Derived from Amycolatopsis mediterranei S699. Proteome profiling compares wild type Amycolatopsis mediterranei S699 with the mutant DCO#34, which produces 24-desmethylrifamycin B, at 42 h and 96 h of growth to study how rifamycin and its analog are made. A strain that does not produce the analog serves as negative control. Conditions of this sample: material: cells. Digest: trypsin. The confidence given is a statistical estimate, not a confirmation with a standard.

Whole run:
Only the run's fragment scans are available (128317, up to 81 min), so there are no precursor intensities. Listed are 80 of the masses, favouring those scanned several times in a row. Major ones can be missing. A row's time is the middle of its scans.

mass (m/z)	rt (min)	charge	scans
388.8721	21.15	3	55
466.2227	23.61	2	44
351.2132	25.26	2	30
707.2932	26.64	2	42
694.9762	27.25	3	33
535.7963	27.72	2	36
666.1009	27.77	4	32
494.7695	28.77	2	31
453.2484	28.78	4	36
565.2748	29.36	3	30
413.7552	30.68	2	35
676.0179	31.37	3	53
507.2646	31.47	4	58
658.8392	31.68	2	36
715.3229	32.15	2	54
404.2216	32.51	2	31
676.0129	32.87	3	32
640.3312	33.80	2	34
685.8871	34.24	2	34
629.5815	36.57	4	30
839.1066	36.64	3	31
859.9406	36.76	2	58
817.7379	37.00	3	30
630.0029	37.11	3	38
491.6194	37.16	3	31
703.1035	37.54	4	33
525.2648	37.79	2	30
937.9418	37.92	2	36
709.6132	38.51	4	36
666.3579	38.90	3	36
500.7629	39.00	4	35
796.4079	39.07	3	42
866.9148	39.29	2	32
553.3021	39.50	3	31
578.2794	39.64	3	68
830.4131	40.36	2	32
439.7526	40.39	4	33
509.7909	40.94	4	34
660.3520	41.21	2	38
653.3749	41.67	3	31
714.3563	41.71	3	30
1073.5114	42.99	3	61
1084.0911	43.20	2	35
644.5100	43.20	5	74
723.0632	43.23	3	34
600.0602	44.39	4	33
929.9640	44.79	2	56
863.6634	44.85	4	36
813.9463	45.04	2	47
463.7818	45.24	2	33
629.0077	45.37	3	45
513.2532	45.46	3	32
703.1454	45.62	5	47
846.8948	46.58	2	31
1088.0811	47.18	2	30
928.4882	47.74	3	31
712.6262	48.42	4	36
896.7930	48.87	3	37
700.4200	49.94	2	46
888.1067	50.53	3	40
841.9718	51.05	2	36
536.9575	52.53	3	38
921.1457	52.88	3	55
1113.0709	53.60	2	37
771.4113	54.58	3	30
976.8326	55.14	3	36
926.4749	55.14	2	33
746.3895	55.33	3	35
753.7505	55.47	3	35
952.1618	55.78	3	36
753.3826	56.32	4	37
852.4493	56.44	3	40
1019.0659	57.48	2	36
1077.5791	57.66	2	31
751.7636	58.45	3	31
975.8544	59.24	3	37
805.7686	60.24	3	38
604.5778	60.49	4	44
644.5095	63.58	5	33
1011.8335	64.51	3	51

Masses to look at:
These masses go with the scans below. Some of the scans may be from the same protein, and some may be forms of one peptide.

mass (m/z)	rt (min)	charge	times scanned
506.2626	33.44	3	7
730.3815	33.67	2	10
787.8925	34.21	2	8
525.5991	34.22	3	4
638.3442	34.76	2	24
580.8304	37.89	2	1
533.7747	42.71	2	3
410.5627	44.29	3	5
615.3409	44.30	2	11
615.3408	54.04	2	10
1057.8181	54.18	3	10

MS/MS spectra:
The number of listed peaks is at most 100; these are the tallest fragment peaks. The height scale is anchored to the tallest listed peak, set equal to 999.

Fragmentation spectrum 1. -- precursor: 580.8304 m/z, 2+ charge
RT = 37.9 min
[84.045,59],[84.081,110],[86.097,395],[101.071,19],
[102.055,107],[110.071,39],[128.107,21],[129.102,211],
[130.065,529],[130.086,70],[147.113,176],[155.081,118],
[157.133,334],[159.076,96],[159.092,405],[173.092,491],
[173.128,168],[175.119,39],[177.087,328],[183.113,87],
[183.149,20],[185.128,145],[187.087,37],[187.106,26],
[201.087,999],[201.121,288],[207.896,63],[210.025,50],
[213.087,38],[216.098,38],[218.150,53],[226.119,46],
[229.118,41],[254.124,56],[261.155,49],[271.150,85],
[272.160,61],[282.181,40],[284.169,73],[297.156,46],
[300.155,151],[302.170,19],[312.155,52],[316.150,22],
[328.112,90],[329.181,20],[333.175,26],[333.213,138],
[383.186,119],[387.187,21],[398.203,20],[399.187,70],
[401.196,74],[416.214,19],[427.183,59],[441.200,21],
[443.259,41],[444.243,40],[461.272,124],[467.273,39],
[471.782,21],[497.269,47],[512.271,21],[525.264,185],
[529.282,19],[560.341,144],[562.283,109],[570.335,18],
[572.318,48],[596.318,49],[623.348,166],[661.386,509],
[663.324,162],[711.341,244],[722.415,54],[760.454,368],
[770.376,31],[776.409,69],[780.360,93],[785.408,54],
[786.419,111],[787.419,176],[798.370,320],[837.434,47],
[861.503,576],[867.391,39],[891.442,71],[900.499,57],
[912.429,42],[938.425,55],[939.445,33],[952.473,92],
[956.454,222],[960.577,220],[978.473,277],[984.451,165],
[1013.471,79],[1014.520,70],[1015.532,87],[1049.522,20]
Assigned peaks: y1 +K at 147.113; y3 +SV at 333.213; y4 +Q at 461.272; y5 +V at 560.341; y6 +T at 661.386; y7 +V at 760.454; y8 +T at 861.503; y9 +V at 960.577; b2 +AE at 201.087; b3 +V at 300.155; y1-H2O at 129.102; y1-NH3 at 130.086; y4-H2O at 443.259; y4-NH3 at 444.243; y9-H2O^2 at 471.782; a2 at 173.092; a3 at 272.160; precursor-NH3^2 at 572.318; internal TVT at 302.170; internal TVQ at 329.181; internal TVQS at 416.214; Imm-E-H2O at 84.045; Imm-K-NH3 at 84.081; Imm-Q at 101.071; Imm-E at 102.055
Peptide matches: {"AEVTVTVQSVK": "99%"}

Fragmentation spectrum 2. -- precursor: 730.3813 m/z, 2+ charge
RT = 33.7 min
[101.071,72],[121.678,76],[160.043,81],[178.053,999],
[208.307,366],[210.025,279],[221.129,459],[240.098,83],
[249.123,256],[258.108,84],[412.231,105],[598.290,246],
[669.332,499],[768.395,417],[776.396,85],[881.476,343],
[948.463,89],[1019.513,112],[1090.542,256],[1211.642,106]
Assigned peaks: y4 at 412.231; y6 +GE at 598.290; y7 +A at 669.332; y8 +V at 768.395; y9 +L at 881.476; y12 +TTQ at 1211.642; b2 +TF at 249.123; a2 at 221.129; internal AGE-H2O at 240.098; internal AGE at 258.108; Imm-Q at 101.071
Peptide matches: {"TFTTQLVAGEHAGK": "90%"}

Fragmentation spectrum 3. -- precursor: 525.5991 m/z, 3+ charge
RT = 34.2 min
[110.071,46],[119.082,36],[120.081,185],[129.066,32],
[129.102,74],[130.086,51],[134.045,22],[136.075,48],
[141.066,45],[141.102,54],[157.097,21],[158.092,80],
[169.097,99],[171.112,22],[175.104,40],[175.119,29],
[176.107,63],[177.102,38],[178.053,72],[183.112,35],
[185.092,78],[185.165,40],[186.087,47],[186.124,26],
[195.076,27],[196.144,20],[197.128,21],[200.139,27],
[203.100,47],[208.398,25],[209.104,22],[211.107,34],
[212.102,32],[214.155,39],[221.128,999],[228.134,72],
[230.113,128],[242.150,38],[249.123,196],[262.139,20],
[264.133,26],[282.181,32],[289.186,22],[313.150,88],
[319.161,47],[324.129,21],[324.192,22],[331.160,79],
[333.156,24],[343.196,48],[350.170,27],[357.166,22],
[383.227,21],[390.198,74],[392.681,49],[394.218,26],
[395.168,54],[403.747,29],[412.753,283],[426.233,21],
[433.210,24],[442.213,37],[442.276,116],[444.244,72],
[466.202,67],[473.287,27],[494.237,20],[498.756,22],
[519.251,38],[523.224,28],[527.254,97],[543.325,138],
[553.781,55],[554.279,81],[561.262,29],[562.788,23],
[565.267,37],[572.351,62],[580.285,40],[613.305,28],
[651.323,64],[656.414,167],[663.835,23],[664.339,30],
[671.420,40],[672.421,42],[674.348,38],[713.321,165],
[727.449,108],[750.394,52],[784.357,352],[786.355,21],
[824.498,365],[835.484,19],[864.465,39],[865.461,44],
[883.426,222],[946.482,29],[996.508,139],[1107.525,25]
Relative to scan 2, the neutral mass is about 115.03 Da heavier. Recurring here: that scan's b2. Moved by the same mass: that scan's y4 to 527.254 (y5 here), y6 to 713.321 (y7 here), y7 to 784.357 (y8 here), y8 to 883.426 (y9 here), y9 to 996.508 (y10 here).
Assigned peaks: y1 +D at 134.045; y2 +K at 262.139; y3 +G at 319.161; y4 +A at 390.198; y5 +H at 527.254; y5^2 at 264.133; y7 +GE at 713.321; y7^2 at 357.166; y8 +A at 784.357; y8^2 at 392.681; y9 +V at 883.426; y9^2 at 442.213; y10 +L at 996.508; y10^2 at 498.756; y11^2 +Q at 562.788; y12^2 +T at 613.305; y13^2 +T at 663.835; b2 +TF at 249.123; b3 +T at 350.170; y11-H2O^2 at 553.781; y11-NH3^2 at 554.279; b4-H2O at 433.210; b5-H2O at 561.262; b6-H2O at 674.348; a2 at 221.128; internal AG at 129.066; internal VA at 171.112; internal TT-H2O at 185.092; internal GK at 186.124; internal TT at 203.100; internal HA at 209.104; internal TQ-H2O at 212.102; internal QL-CO at 214.155; internal VAG at 228.134; internal TQ at 230.113; internal QL at 242.150; internal TTQ-H2O at 313.150; internal GEH at 324.129; internal TTQ at 331.160; internal TQL at 343.196; internal HAGK at 394.218; internal AGEH at 395.168; internal TTQL at 444.244; Imm-H at 110.071; Imm-F at 120.081; y13^2 isotope at 664.339
Peptide matches: {"TFTTQLVAGEHAGKD": "99%"}

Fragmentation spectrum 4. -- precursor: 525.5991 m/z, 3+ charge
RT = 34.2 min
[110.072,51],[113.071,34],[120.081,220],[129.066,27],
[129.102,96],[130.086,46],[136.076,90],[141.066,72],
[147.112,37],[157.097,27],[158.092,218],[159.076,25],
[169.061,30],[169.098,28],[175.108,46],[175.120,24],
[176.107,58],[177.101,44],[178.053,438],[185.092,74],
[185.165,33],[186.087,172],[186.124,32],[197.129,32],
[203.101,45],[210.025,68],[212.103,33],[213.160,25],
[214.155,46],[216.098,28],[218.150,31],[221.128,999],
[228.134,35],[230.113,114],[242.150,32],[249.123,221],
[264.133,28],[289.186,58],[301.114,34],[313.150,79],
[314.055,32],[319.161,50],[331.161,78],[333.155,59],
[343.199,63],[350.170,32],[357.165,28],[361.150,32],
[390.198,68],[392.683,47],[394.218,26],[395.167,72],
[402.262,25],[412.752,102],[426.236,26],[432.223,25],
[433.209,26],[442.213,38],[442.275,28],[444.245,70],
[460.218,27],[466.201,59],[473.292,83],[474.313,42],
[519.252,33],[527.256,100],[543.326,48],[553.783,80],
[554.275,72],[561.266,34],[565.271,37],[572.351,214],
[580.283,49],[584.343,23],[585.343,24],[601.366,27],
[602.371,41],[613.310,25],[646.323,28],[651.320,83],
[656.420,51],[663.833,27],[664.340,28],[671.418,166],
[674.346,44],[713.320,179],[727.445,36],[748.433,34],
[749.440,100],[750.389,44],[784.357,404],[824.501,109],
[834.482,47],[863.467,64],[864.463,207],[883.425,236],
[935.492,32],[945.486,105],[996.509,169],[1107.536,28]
Same precursor as scan 3 and at about the same time. Shared peaks include scan 3's y7^2, y8, y8^2, y9, y9^2, y10, y12^2 and y13^2.
Assigned peaks: y3 +GKD at 319.161; y4 +A at 390.198; y5 +H at 527.256; y5^2 at 264.133; y7 +GE at 713.320; y7^2 at 357.165; y8 +A at 784.357; y8^2 at 392.683; y9 +V at 883.425; y9^2 at 442.213; y10 +L at 996.509; y12^2 +TQ at 613.310; y13^2 +T at 663.833; b2 +TF at 249.123; b3 +T at 350.170; y11-NH3 at 1107.536; y11-H2O^2 at 553.783; y11-NH3^2 at 554.275; b4-H2O at 433.209; b5-H2O at 561.266; b6-H2O at 674.346; a2 at 221.128; internal AG at 129.066; internal TT-CO at 175.108; internal TT-H2O at 185.092; internal LV-CO at 185.165; internal GK at 186.124; internal TT at 203.101; internal TQ-H2O at 212.103; internal LV at 213.160; internal QL-CO at 214.155; internal VAG at 228.134; internal TQ at 230.113; internal QL at 242.150; internal TTQ-H2O at 313.150; internal TTQ at 331.161; internal TQL at 343.199; internal HAGK at 394.218; internal AGEH at 395.167; internal TTQL at 444.245; Imm-H at 110.072; Imm-F at 120.081; y13^2 isotope at 664.340
Peptide matches: {"TFTTQLVAGEHAGKD": "99%"}

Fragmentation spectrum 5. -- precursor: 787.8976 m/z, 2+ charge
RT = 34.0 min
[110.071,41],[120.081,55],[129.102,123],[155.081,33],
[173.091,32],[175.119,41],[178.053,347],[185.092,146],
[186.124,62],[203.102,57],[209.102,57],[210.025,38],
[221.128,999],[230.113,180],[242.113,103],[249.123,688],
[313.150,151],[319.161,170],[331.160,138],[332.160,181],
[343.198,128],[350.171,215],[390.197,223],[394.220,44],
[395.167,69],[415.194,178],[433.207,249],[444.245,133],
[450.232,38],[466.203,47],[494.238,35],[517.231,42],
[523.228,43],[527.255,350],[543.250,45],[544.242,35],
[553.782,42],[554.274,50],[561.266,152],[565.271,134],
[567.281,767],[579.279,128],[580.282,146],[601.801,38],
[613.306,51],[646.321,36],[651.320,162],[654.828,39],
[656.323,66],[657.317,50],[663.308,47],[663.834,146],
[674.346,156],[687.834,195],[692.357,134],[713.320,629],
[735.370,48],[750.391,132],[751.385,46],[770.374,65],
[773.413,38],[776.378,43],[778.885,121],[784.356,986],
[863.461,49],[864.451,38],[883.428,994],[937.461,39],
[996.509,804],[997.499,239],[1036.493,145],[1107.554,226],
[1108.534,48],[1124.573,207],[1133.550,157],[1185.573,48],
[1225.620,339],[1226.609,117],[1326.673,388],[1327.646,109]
The same neutral mass as scan 3, in a different charge state and at about the same time. Shared peaks include scan 3's y4, y5, y7, y8, y9, y10, y12^2 and y13^2.
Assigned peaks: y3 +GKD at 319.161; y4 +A at 390.197; y5 +H at 527.255; y7 +GE at 713.320; y8 +A at 784.356; y9 +V at 883.428; y10 +L at 996.509; y11 +Q at 1124.573; y12 +T at 1225.620; y12^2 at 613.306; y13 +T at 1326.673; y13^2 at 663.834; b2 +TF at 249.123; b3 +T at 350.171; b5 +TQ at 579.279; b6 +L at 692.357; b11 at 1185.573; b13^2 +AG at 657.317; y11-NH3 at 1107.554; y11-H2O^2 at 553.782; y11-NH3^2 at 554.274; y13-H2O^2 at 654.828; b3-H2O at 332.160; b4-H2O at 433.207; b5-H2O at 561.266; b6-H2O at 674.346; b7-H2O at 773.413; a2 at 221.128; precursor-H2O^2 at 778.885; internal TT-H2O at 185.092; internal GK at 186.124; internal TT at 203.102; internal HA at 209.102; internal TQ at 230.113; internal TTQ-H2O at 313.150; internal TTQ at 331.160; internal TQL at 343.198; internal HAGK at 394.220; internal AGEH at 395.167; internal TTQL at 444.245; Imm-H at 110.071; Imm-F at 120.081
Peptide matches: {"TFTTQLVAGEHAGKD": "99%"}

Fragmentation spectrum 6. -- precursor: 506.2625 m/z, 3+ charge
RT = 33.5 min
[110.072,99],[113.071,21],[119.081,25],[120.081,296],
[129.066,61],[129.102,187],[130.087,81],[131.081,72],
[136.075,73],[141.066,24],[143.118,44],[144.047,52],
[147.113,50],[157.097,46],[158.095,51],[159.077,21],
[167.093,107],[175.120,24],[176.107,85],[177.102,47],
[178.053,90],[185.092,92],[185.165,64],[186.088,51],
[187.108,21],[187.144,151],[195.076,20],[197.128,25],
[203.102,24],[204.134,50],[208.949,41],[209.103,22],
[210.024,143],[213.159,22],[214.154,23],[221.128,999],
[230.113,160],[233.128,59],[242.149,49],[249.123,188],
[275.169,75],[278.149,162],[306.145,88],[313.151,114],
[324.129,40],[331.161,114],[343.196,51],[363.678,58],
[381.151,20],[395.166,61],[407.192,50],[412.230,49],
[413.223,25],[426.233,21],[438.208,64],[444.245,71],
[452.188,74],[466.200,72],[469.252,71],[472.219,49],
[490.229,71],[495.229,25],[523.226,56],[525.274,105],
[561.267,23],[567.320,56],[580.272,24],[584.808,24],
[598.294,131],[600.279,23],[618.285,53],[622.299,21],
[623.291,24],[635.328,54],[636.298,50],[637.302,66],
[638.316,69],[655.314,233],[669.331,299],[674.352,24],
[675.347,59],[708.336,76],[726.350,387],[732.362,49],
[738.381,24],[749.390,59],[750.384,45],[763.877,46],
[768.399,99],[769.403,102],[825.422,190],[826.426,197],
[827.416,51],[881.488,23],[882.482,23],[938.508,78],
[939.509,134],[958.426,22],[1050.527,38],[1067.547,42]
Assigned peaks: y1 +K at 147.113; y2 +G at 204.134; y3 +A at 275.169; y4 +H[+57.0215] at 469.252; y5 +E at 598.294; y6 +G at 655.314; y7 +A at 726.350; y7^2 at 363.678; y8 +V at 825.422; y9 +L at 938.508; b2 +TF at 249.123; y1-H2O at 129.102; y1-NH3 at 130.087; y2-NH3 at 187.108; y6-H2O at 637.302; y7-H2O at 708.336; y10-NH3^2 at 525.274; b5-H2O at 561.267; b6-H2O at 674.352; a2 at 221.128; internal AG at 129.066; internal TT-H2O at 185.092; internal LV-CO at 185.165; internal TT at 203.102; internal LV at 213.159; internal QL-CO at 214.154; internal TQ at 230.113; internal QL at 242.149; internal TTQ-H2O at 313.151; internal EH[+57.0215] at 324.129; internal TTQ at 331.161; internal TQL at 343.196; internal GEH[+57.0215] at 381.151; internal EH[+57.0215]A at 395.166; internal TTQL at 444.245; internal AGEH[+57.0215] at 452.188; Imm-H at 110.072; Imm-F at 120.081; y8 isotope at 826.426
Peptide matches: {"TFTTQLVAGEH[+57.0215]AGK": "45%", "TFTTQLVAGE[+57.0215]HAGK": "30%", "[+57.0215]-TFTTQLVAGEHAGK": "15%"}

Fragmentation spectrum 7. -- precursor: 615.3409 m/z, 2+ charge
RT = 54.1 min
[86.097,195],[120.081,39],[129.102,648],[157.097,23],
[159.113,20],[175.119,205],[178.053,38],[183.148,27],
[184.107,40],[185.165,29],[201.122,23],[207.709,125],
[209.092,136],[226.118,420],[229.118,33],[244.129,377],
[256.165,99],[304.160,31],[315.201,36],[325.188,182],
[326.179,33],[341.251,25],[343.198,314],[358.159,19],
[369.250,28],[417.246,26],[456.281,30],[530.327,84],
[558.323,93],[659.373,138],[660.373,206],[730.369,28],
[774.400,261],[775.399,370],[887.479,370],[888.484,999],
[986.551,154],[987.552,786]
Assigned peaks: y1 +R at 175.119; y2 +E at 304.160; y3 +L at 417.246; y4 +L at 530.327; y5 +E at 659.373; y6 +D at 774.400; y7 +L at 887.479; y8 +V at 986.551; b2 +DK at 244.129; b3 +V at 343.198; b4 +L at 456.281; b2-H2O at 226.118; b3-H2O at 325.188; a3 at 315.201; internal LD-CO at 201.122; internal LD at 229.118; internal KVL at 341.251; internal LDE at 358.159; Imm-L/I at 86.097
Peptide matches: {"DKVLDELLER": "99%"}

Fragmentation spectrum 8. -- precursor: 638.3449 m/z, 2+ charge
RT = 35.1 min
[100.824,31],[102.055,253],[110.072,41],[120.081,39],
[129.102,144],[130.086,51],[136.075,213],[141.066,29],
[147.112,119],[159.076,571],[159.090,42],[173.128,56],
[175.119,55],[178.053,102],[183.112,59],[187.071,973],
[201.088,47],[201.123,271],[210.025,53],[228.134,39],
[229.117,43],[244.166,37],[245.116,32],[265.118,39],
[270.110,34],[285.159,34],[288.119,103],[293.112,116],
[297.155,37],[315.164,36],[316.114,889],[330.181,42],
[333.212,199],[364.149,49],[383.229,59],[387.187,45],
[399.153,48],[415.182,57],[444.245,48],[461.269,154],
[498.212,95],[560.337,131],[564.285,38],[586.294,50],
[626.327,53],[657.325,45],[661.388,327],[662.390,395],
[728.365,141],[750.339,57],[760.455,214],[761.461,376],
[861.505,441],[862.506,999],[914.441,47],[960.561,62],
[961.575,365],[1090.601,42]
Against scan 1, this peptide measures about 115.03 Da heavier. The peaks in common include scan 1's y1, y3, y4, y5, y6, y7, y8 and y9. Moved by the same mass: scan 1's b2 to 316.114 (b3 here), b3 to 415.182 (b4 here).
Assigned peaks: y1 +K at 147.112; y3 +SV at 333.212; y4 +Q at 461.269; y5 +V at 560.337; y6 +T at 661.388; y7 +V at 760.455; y8 +T at 861.505; y9 +V at 960.561; b2 +DA at 187.071; b3 +E at 316.114; b4 +V at 415.182; y1-H2O at 129.102; y1-NH3 at 130.086; y4-NH3 at 444.245; b5-H2O at 498.212; a2 at 159.076; a3 at 288.119; a4 at 387.187; internal VT-CO at 173.128; internal VT-H2O at 183.112; internal AE at 201.088; internal VT at 201.123; internal VQ at 228.134; internal EV at 229.117; internal VQS-H2O at 297.155; internal VQS at 315.164; Imm-E at 102.055
Peptide matches: {"DAEVTVTVQSVK": "99%"}

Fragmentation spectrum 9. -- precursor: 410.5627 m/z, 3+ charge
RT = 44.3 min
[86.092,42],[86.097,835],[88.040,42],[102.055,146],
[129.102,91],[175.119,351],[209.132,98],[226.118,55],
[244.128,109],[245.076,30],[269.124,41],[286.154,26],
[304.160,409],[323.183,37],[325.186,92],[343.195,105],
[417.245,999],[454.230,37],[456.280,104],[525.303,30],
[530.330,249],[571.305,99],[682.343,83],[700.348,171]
The same neutral mass as scan 7, in a different charge state, but 10 min earlier. Shared peaks include scan 7's b2, b3, b4, y1, y2, y3 and y4.
Assigned peaks: y1 +R at 175.119; y2 +E at 304.160; y3 +L at 417.245; y4 +L at 530.330; b2 +DK at 244.128; b3 +V at 343.195; b4 +L at 456.280; b5 +D at 571.305; b5^2 at 286.154; b6 +E at 700.348; b2-H2O at 226.118; b3-H2O at 325.186; b6-H2O at 682.343; a1 at 88.040; internal DE at 245.076; Imm-L/I at 86.097; Imm-E at 102.055
Peptide matches: {"DKVLDELLER": "99%"}

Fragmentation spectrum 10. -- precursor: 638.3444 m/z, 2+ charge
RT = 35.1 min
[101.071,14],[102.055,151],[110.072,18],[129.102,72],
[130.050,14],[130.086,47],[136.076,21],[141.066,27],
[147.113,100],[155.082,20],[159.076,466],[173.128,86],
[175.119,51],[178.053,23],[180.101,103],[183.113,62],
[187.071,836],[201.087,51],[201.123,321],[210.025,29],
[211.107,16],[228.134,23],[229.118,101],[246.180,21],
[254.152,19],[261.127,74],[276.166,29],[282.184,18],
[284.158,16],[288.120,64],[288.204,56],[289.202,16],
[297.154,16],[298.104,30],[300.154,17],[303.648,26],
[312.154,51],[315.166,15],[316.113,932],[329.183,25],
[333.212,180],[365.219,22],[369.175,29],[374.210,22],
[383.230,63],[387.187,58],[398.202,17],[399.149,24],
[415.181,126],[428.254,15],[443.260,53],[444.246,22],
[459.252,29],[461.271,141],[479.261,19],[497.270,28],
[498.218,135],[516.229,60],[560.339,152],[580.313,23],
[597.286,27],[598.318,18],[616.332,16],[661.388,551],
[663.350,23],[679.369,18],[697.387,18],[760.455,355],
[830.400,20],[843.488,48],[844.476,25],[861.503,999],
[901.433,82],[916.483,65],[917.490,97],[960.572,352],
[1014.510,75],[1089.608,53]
Same precursor as scan 8 and at about the same time. Recurring here: that scan's y1, y3, y4, y5, y6, y7, y8 and y9.
Assigned peaks: y1 +K at 147.113; y2 +V at 246.180; y3 +S at 333.212; y4 +Q at 461.271; y5 +V at 560.339; y6 +T at 661.388; y7 +V at 760.455; y8 +T at 861.503; y9 +V at 960.572; y10 +E at 1089.608; b2 +DA at 187.071; b3 +E at 316.113; b4 +V at 415.181; b5 +T at 516.229; y1-H2O at 129.102; y1-NH3 at 130.086; y4-H2O at 443.260; y4-NH3 at 444.246; y8-H2O at 843.488; y8-NH3 at 844.476; b3-H2O at 298.104; b5-H2O at 498.218; b6-H2O at 597.286; a2 at 159.076; a3 at 288.120; a4 at 387.187; internal VT-CO at 173.128; internal VT-H2O at 183.113; internal AE at 201.087; internal VT at 201.123; internal EV-H2O at 211.107; internal VQ at 228.134; internal EV at 229.118; internal VQS-H2O at 297.154; internal AEV at 300.154; internal VQS at 315.166; internal TVQ at 329.183; Imm-Q at 101.071; Imm-E at 102.055
Peptide matches: {"DAEVTVTVQSVK": "99%"}

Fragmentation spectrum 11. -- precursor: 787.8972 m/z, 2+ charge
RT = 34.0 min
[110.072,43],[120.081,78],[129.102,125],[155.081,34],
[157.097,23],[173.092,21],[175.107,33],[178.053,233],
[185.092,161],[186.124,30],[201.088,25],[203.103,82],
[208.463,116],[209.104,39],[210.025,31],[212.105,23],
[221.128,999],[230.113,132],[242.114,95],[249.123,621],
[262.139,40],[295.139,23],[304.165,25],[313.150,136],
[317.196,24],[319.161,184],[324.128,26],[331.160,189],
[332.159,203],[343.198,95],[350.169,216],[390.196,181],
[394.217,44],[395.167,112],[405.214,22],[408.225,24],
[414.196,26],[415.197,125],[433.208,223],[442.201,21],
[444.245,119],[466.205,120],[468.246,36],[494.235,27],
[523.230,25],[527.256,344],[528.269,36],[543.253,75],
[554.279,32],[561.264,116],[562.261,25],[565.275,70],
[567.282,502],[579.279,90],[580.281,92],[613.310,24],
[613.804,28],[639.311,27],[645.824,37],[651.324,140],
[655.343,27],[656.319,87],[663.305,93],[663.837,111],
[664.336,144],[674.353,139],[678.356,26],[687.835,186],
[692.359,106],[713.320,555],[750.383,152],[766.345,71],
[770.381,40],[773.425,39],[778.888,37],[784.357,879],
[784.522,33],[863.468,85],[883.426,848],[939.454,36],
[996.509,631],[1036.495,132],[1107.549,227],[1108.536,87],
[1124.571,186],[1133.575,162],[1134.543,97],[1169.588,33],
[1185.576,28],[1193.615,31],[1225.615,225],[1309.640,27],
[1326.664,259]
Same precursor as scan 5 and at about the same time. The peaks in common include that scan's y8, y9, y10, y11, y12, y12^2, y13 and y13^2.
Assigned peaks: y2 +KD at 262.139; y3 +G at 319.161; y4 +A at 390.196; y5 +H at 527.256; y7 +GE at 713.320; y8 +A at 784.357; y9 +V at 883.426; y10 +L at 996.509; y11 +Q at 1124.571; y12 +T at 1225.615; y12^2 at 613.310; y13 +T at 1326.664; y13^2 at 663.837; b2 +TF at 249.123; b3 +T at 350.169; b5 +TQ at 579.279; b6 +L at 692.359; b11 at 1185.576; y8-H2O at 766.345; y11-NH3 at 1107.549; y11-NH3^2 at 554.279; y13-NH3 at 1309.640; b3-H2O at 332.159; b4-H2O at 433.208; b5-H2O at 561.264; b6-H2O at 674.353; b7-H2O at 773.425; a2 at 221.128; precursor-H2O^2 at 778.888; internal TT-CO at 175.107; internal TT-H2O at 185.092; internal GK at 186.124; internal TT at 203.103; internal HA at 209.104; internal TQ at 230.113; internal TTQ-H2O at 313.150; internal GEH at 324.128; internal TTQ at 331.160; internal TQL at 343.198; internal HAGK at 394.217; internal AGEH at 395.167; internal TTQL at 444.245; Imm-H at 110.072; Imm-F at 120.081; y13^2 isotope at 664.336
Peptide matches: {"TFTTQLVAGEHAGKD": "99%"}

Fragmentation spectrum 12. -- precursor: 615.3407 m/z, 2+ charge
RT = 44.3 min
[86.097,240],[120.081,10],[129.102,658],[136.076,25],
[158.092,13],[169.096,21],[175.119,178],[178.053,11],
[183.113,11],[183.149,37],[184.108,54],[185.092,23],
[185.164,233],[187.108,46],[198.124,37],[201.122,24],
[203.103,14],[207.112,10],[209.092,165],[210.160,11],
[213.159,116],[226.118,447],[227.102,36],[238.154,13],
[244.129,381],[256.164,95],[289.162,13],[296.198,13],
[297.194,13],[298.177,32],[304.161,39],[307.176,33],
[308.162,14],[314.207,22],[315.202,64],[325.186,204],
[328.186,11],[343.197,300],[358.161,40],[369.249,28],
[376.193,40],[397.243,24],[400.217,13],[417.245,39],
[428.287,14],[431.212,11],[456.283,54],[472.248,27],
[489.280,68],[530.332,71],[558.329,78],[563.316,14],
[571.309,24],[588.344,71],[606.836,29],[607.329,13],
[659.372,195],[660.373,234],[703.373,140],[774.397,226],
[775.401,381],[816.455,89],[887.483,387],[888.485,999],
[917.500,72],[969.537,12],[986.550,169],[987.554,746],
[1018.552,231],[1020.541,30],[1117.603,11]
The same precursor as scan 7, but 10 min earlier. The peaks in common include that scan's y1, y2, y3, y4, y5, y6, y7 and y8.
Assigned peaks: y1 +R at 175.119; y2 +E at 304.161; y3 +L at 417.245; y4 +L at 530.332; y5 +E at 659.372; y6 +D at 774.397; y7 +L at 887.483; y8 +V at 986.550; b2 +DK at 244.129; b3 +V at 343.197; b4 +L at 456.283; b5 +D at 571.309; y1-NH3 at 158.092; y3-NH3 at 400.217; b2-H2O at 226.118; b2-NH3 at 227.102; b3-H2O at 325.186; a3 at 315.202; a4 at 428.287; internal VLD at 328.186; internal LDE at 358.161; Imm-L/I at 86.097
Peptide matches: {"DKVLDELLER": "99%"}
Probably mixed in: IVTTLDVLSGGR (2+, m/z 615.86): b2 at 213.159; y3 at 289.162; b3 at 314.207; y4 at 376.193; y5 at 489.280; y6 at 588.344; y7 at 703.373; y8 at 816.455; y9 at 917.500; y10 at 1018.552

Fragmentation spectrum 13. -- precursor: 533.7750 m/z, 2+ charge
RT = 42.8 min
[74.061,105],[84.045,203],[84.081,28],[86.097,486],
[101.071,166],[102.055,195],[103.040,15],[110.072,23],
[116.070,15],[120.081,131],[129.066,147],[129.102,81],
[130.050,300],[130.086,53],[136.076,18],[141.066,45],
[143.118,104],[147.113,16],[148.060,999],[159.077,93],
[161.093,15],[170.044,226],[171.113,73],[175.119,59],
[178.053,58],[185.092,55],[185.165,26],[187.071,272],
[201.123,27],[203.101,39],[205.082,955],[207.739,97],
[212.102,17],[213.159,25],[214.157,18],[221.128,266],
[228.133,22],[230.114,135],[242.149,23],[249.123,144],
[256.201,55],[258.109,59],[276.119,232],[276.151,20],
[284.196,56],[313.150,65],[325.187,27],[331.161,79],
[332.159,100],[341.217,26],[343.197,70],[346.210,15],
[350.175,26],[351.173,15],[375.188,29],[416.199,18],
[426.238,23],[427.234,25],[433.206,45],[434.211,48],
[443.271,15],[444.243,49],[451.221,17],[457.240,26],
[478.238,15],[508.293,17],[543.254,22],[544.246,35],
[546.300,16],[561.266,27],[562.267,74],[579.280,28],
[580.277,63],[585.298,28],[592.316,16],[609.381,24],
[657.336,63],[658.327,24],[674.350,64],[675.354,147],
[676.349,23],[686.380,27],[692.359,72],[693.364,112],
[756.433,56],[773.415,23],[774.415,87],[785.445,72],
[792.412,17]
Relative to scan 2, the neutral mass is about 393.21 Da lighter. Recurring here: that scan's b2. Shifted by that mass: that scan's y6 to 205.082 (y2 here), y7 to 276.119 (y3 here), y8 to 375.188 (y4 here).
Assigned peaks: y1 +E at 148.060; y2 +G at 205.082; y3 +A at 276.119; y4 +V at 375.188; b2 +TF at 249.123; b3 +T at 350.175; b4 +T at 451.221; b5 +Q at 579.280; b6 +L at 692.359; y1-H2O at 130.050; y2-H2O at 187.071; y3-H2O at 258.109; b3-H2O at 332.159; b4-H2O at 433.206; b5-H2O at 561.266; b6-H2O at 674.350; b7-H2O at 773.415; b7-NH3 at 774.415; a1 at 74.061; a2 at 221.128; internal AG at 129.066; internal VA-CO at 143.118; internal VA at 171.113; internal TT-H2O at 185.092; internal LV-CO at 185.165; internal TT at 203.101; internal TQ-H2O at 212.102; internal LV at 213.159; internal VAG at 228.133; internal TQ at 230.114; internal QL at 242.149; internal LVA at 284.196; internal TTQ-H2O at 313.150; internal TQL-H2O at 325.187; internal TTQ at 331.161; internal QLV at 341.217; internal TQL at 343.197; internal TTQL at 444.243; Imm-E-H2O at 84.045; Imm-L/I at 86.097; Imm-Q at 101.071; Imm-E at 102.055; Imm-F at 120.081
Peptide matches: {"TFTTQLVAGE": "99%"}

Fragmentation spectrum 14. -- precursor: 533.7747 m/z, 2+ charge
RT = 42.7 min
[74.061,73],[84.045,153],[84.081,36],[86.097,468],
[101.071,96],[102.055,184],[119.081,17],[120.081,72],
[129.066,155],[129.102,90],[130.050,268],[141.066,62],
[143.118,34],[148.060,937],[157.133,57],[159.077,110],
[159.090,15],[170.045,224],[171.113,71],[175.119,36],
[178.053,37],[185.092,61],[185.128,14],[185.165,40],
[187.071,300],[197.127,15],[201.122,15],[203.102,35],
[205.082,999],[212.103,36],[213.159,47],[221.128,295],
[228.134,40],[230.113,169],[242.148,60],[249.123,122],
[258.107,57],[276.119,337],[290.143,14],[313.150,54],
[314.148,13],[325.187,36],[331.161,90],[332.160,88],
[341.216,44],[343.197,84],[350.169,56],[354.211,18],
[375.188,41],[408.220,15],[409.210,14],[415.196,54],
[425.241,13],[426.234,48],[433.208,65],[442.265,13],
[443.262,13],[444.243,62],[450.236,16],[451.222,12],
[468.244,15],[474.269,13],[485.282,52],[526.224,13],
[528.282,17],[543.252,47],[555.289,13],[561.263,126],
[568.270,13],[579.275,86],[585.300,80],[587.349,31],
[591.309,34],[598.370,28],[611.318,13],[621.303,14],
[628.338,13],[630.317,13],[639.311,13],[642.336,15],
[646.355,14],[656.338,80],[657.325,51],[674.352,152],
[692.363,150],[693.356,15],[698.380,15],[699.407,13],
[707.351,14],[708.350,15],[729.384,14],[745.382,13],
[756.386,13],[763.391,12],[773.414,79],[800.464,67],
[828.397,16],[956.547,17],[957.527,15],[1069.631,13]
The same precursor as scan 13 and at about the same time. The peaks in common include that scan's b3, b4, b5, b6, y1, y2, y3 and y4.
Assigned peaks: y1 +E at 148.060; y2 +G at 205.082; y3 +A at 276.119; y4 +V at 375.188; b2 +TF at 249.123; b3 +T at 350.169; b4 +T at 451.222; b5 +Q at 579.275; b6 +L at 692.363; y1-H2O at 130.050; y2-H2O at 187.071; y3-H2O at 258.107; b3-H2O at 332.160; b4-H2O at 433.208; b5-H2O at 561.263; b6-H2O at 674.352; b7-H2O at 773.414; a1 at 74.061; a2 at 221.128; internal AG at 129.066; internal VA-CO at 143.118; internal VA at 171.113; internal TT-H2O at 185.092; internal LV-CO at 185.165; internal TT at 203.102; internal TQ-H2O at 212.103; internal LV at 213.159; internal VAG at 228.134; internal TQ at 230.113; internal QL at 242.148; internal TTQ-H2O at 313.150; internal TQL-H2O at 325.187; internal TTQ at 331.161; internal QLV at 341.216; internal TQL at 343.197; internal TQLV at 442.265; internal TTQL at 444.243; Imm-E-H2O at 84.045; Imm-L/I at 86.097; Imm-Q at 101.071; Imm-E at 102.055; Imm-F at 120.081
Peptide matches: {"TFTTQLVAGE": "99%"}

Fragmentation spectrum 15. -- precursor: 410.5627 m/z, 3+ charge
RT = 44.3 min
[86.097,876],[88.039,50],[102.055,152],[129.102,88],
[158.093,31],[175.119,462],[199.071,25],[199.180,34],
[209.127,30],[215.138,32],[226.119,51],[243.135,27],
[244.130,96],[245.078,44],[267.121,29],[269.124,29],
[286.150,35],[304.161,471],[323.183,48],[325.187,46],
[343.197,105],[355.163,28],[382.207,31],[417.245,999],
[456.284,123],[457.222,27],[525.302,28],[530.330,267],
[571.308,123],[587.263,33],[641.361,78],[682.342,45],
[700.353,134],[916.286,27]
The same precursor as scan 9 and at about the same time. Shared peaks include scan 9's b3, b4, b5, b6, y1, y2, y3 and y4.
Assigned peaks: y1 +R at 175.119; y2 +E at 304.161; y3 +L at 417.245; y3^2 at 209.127; y4 +L at 530.330; b2 +DK at 244.130; b3 +V at 343.197; b4 +L at 456.284; b5 +D at 571.308; b6 +E at 700.353; y1-NH3 at 158.093; y2-H2O at 286.150; y5-H2O at 641.361; b2-H2O at 226.119; b3-H2O at 325.187; b6-H2O at 682.342; a1 at 88.039; internal EL-CO at 215.138; internal EL at 243.135; internal DE at 245.078; Imm-L/I at 86.097; Imm-E at 102.055
Peptide matches: {"DKVLDELLER": "99%"}

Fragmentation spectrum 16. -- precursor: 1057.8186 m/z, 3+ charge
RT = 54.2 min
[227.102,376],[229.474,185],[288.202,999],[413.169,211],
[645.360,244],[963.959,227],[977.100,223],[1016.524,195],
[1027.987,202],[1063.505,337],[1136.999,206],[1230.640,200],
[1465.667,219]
Assigned peaks: y2 +LR at 288.202; y16^2 at 963.959; y17^2 +Q at 1027.987; y18^2 +A at 1063.505; y25^3 at 977.100; internal PE at 227.102; internal PEAD at 413.169
Peptide matches: {"ELPEADDEFAQM[+15.9949]ASEFDTIEELKNDLR": "60%"}

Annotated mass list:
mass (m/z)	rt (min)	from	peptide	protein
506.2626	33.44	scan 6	TFTTQLVAGEH[+57.0215]AGK (site uncertain)	tig
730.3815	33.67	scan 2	TFTTQLVAGEHAGK	tig
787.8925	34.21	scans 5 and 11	TFTTQLVAGEHAGKD	tig
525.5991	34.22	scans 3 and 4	TFTTQLVAGEHAGKD	tig
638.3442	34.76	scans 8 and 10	DAEVTVTVQSVK	tig
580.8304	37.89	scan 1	AEVTVTVQSVK	tig
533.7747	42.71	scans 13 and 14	TFTTQLVAGE	tig
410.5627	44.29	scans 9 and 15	DKVLDELLER	tig
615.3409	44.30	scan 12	DKVLDELLER	tig
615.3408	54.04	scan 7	DKVLDELLER	tig
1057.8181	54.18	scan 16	ELPEADDEFAQM[+15.9949]ASEFDTIEELKNDLR (uncertain)	tig, if the peptide is right

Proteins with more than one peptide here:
- Scans 1, 2, 3, 4, 5, 6, 7, 8, 9, 10, 11, 12, 13, 14 and 15: 6 peptides of Trigger factor (tig, A0A9R0UC52). These scans cover residues 213-238 and 284-293 of its 463 residues. Scan 16 may belong here too.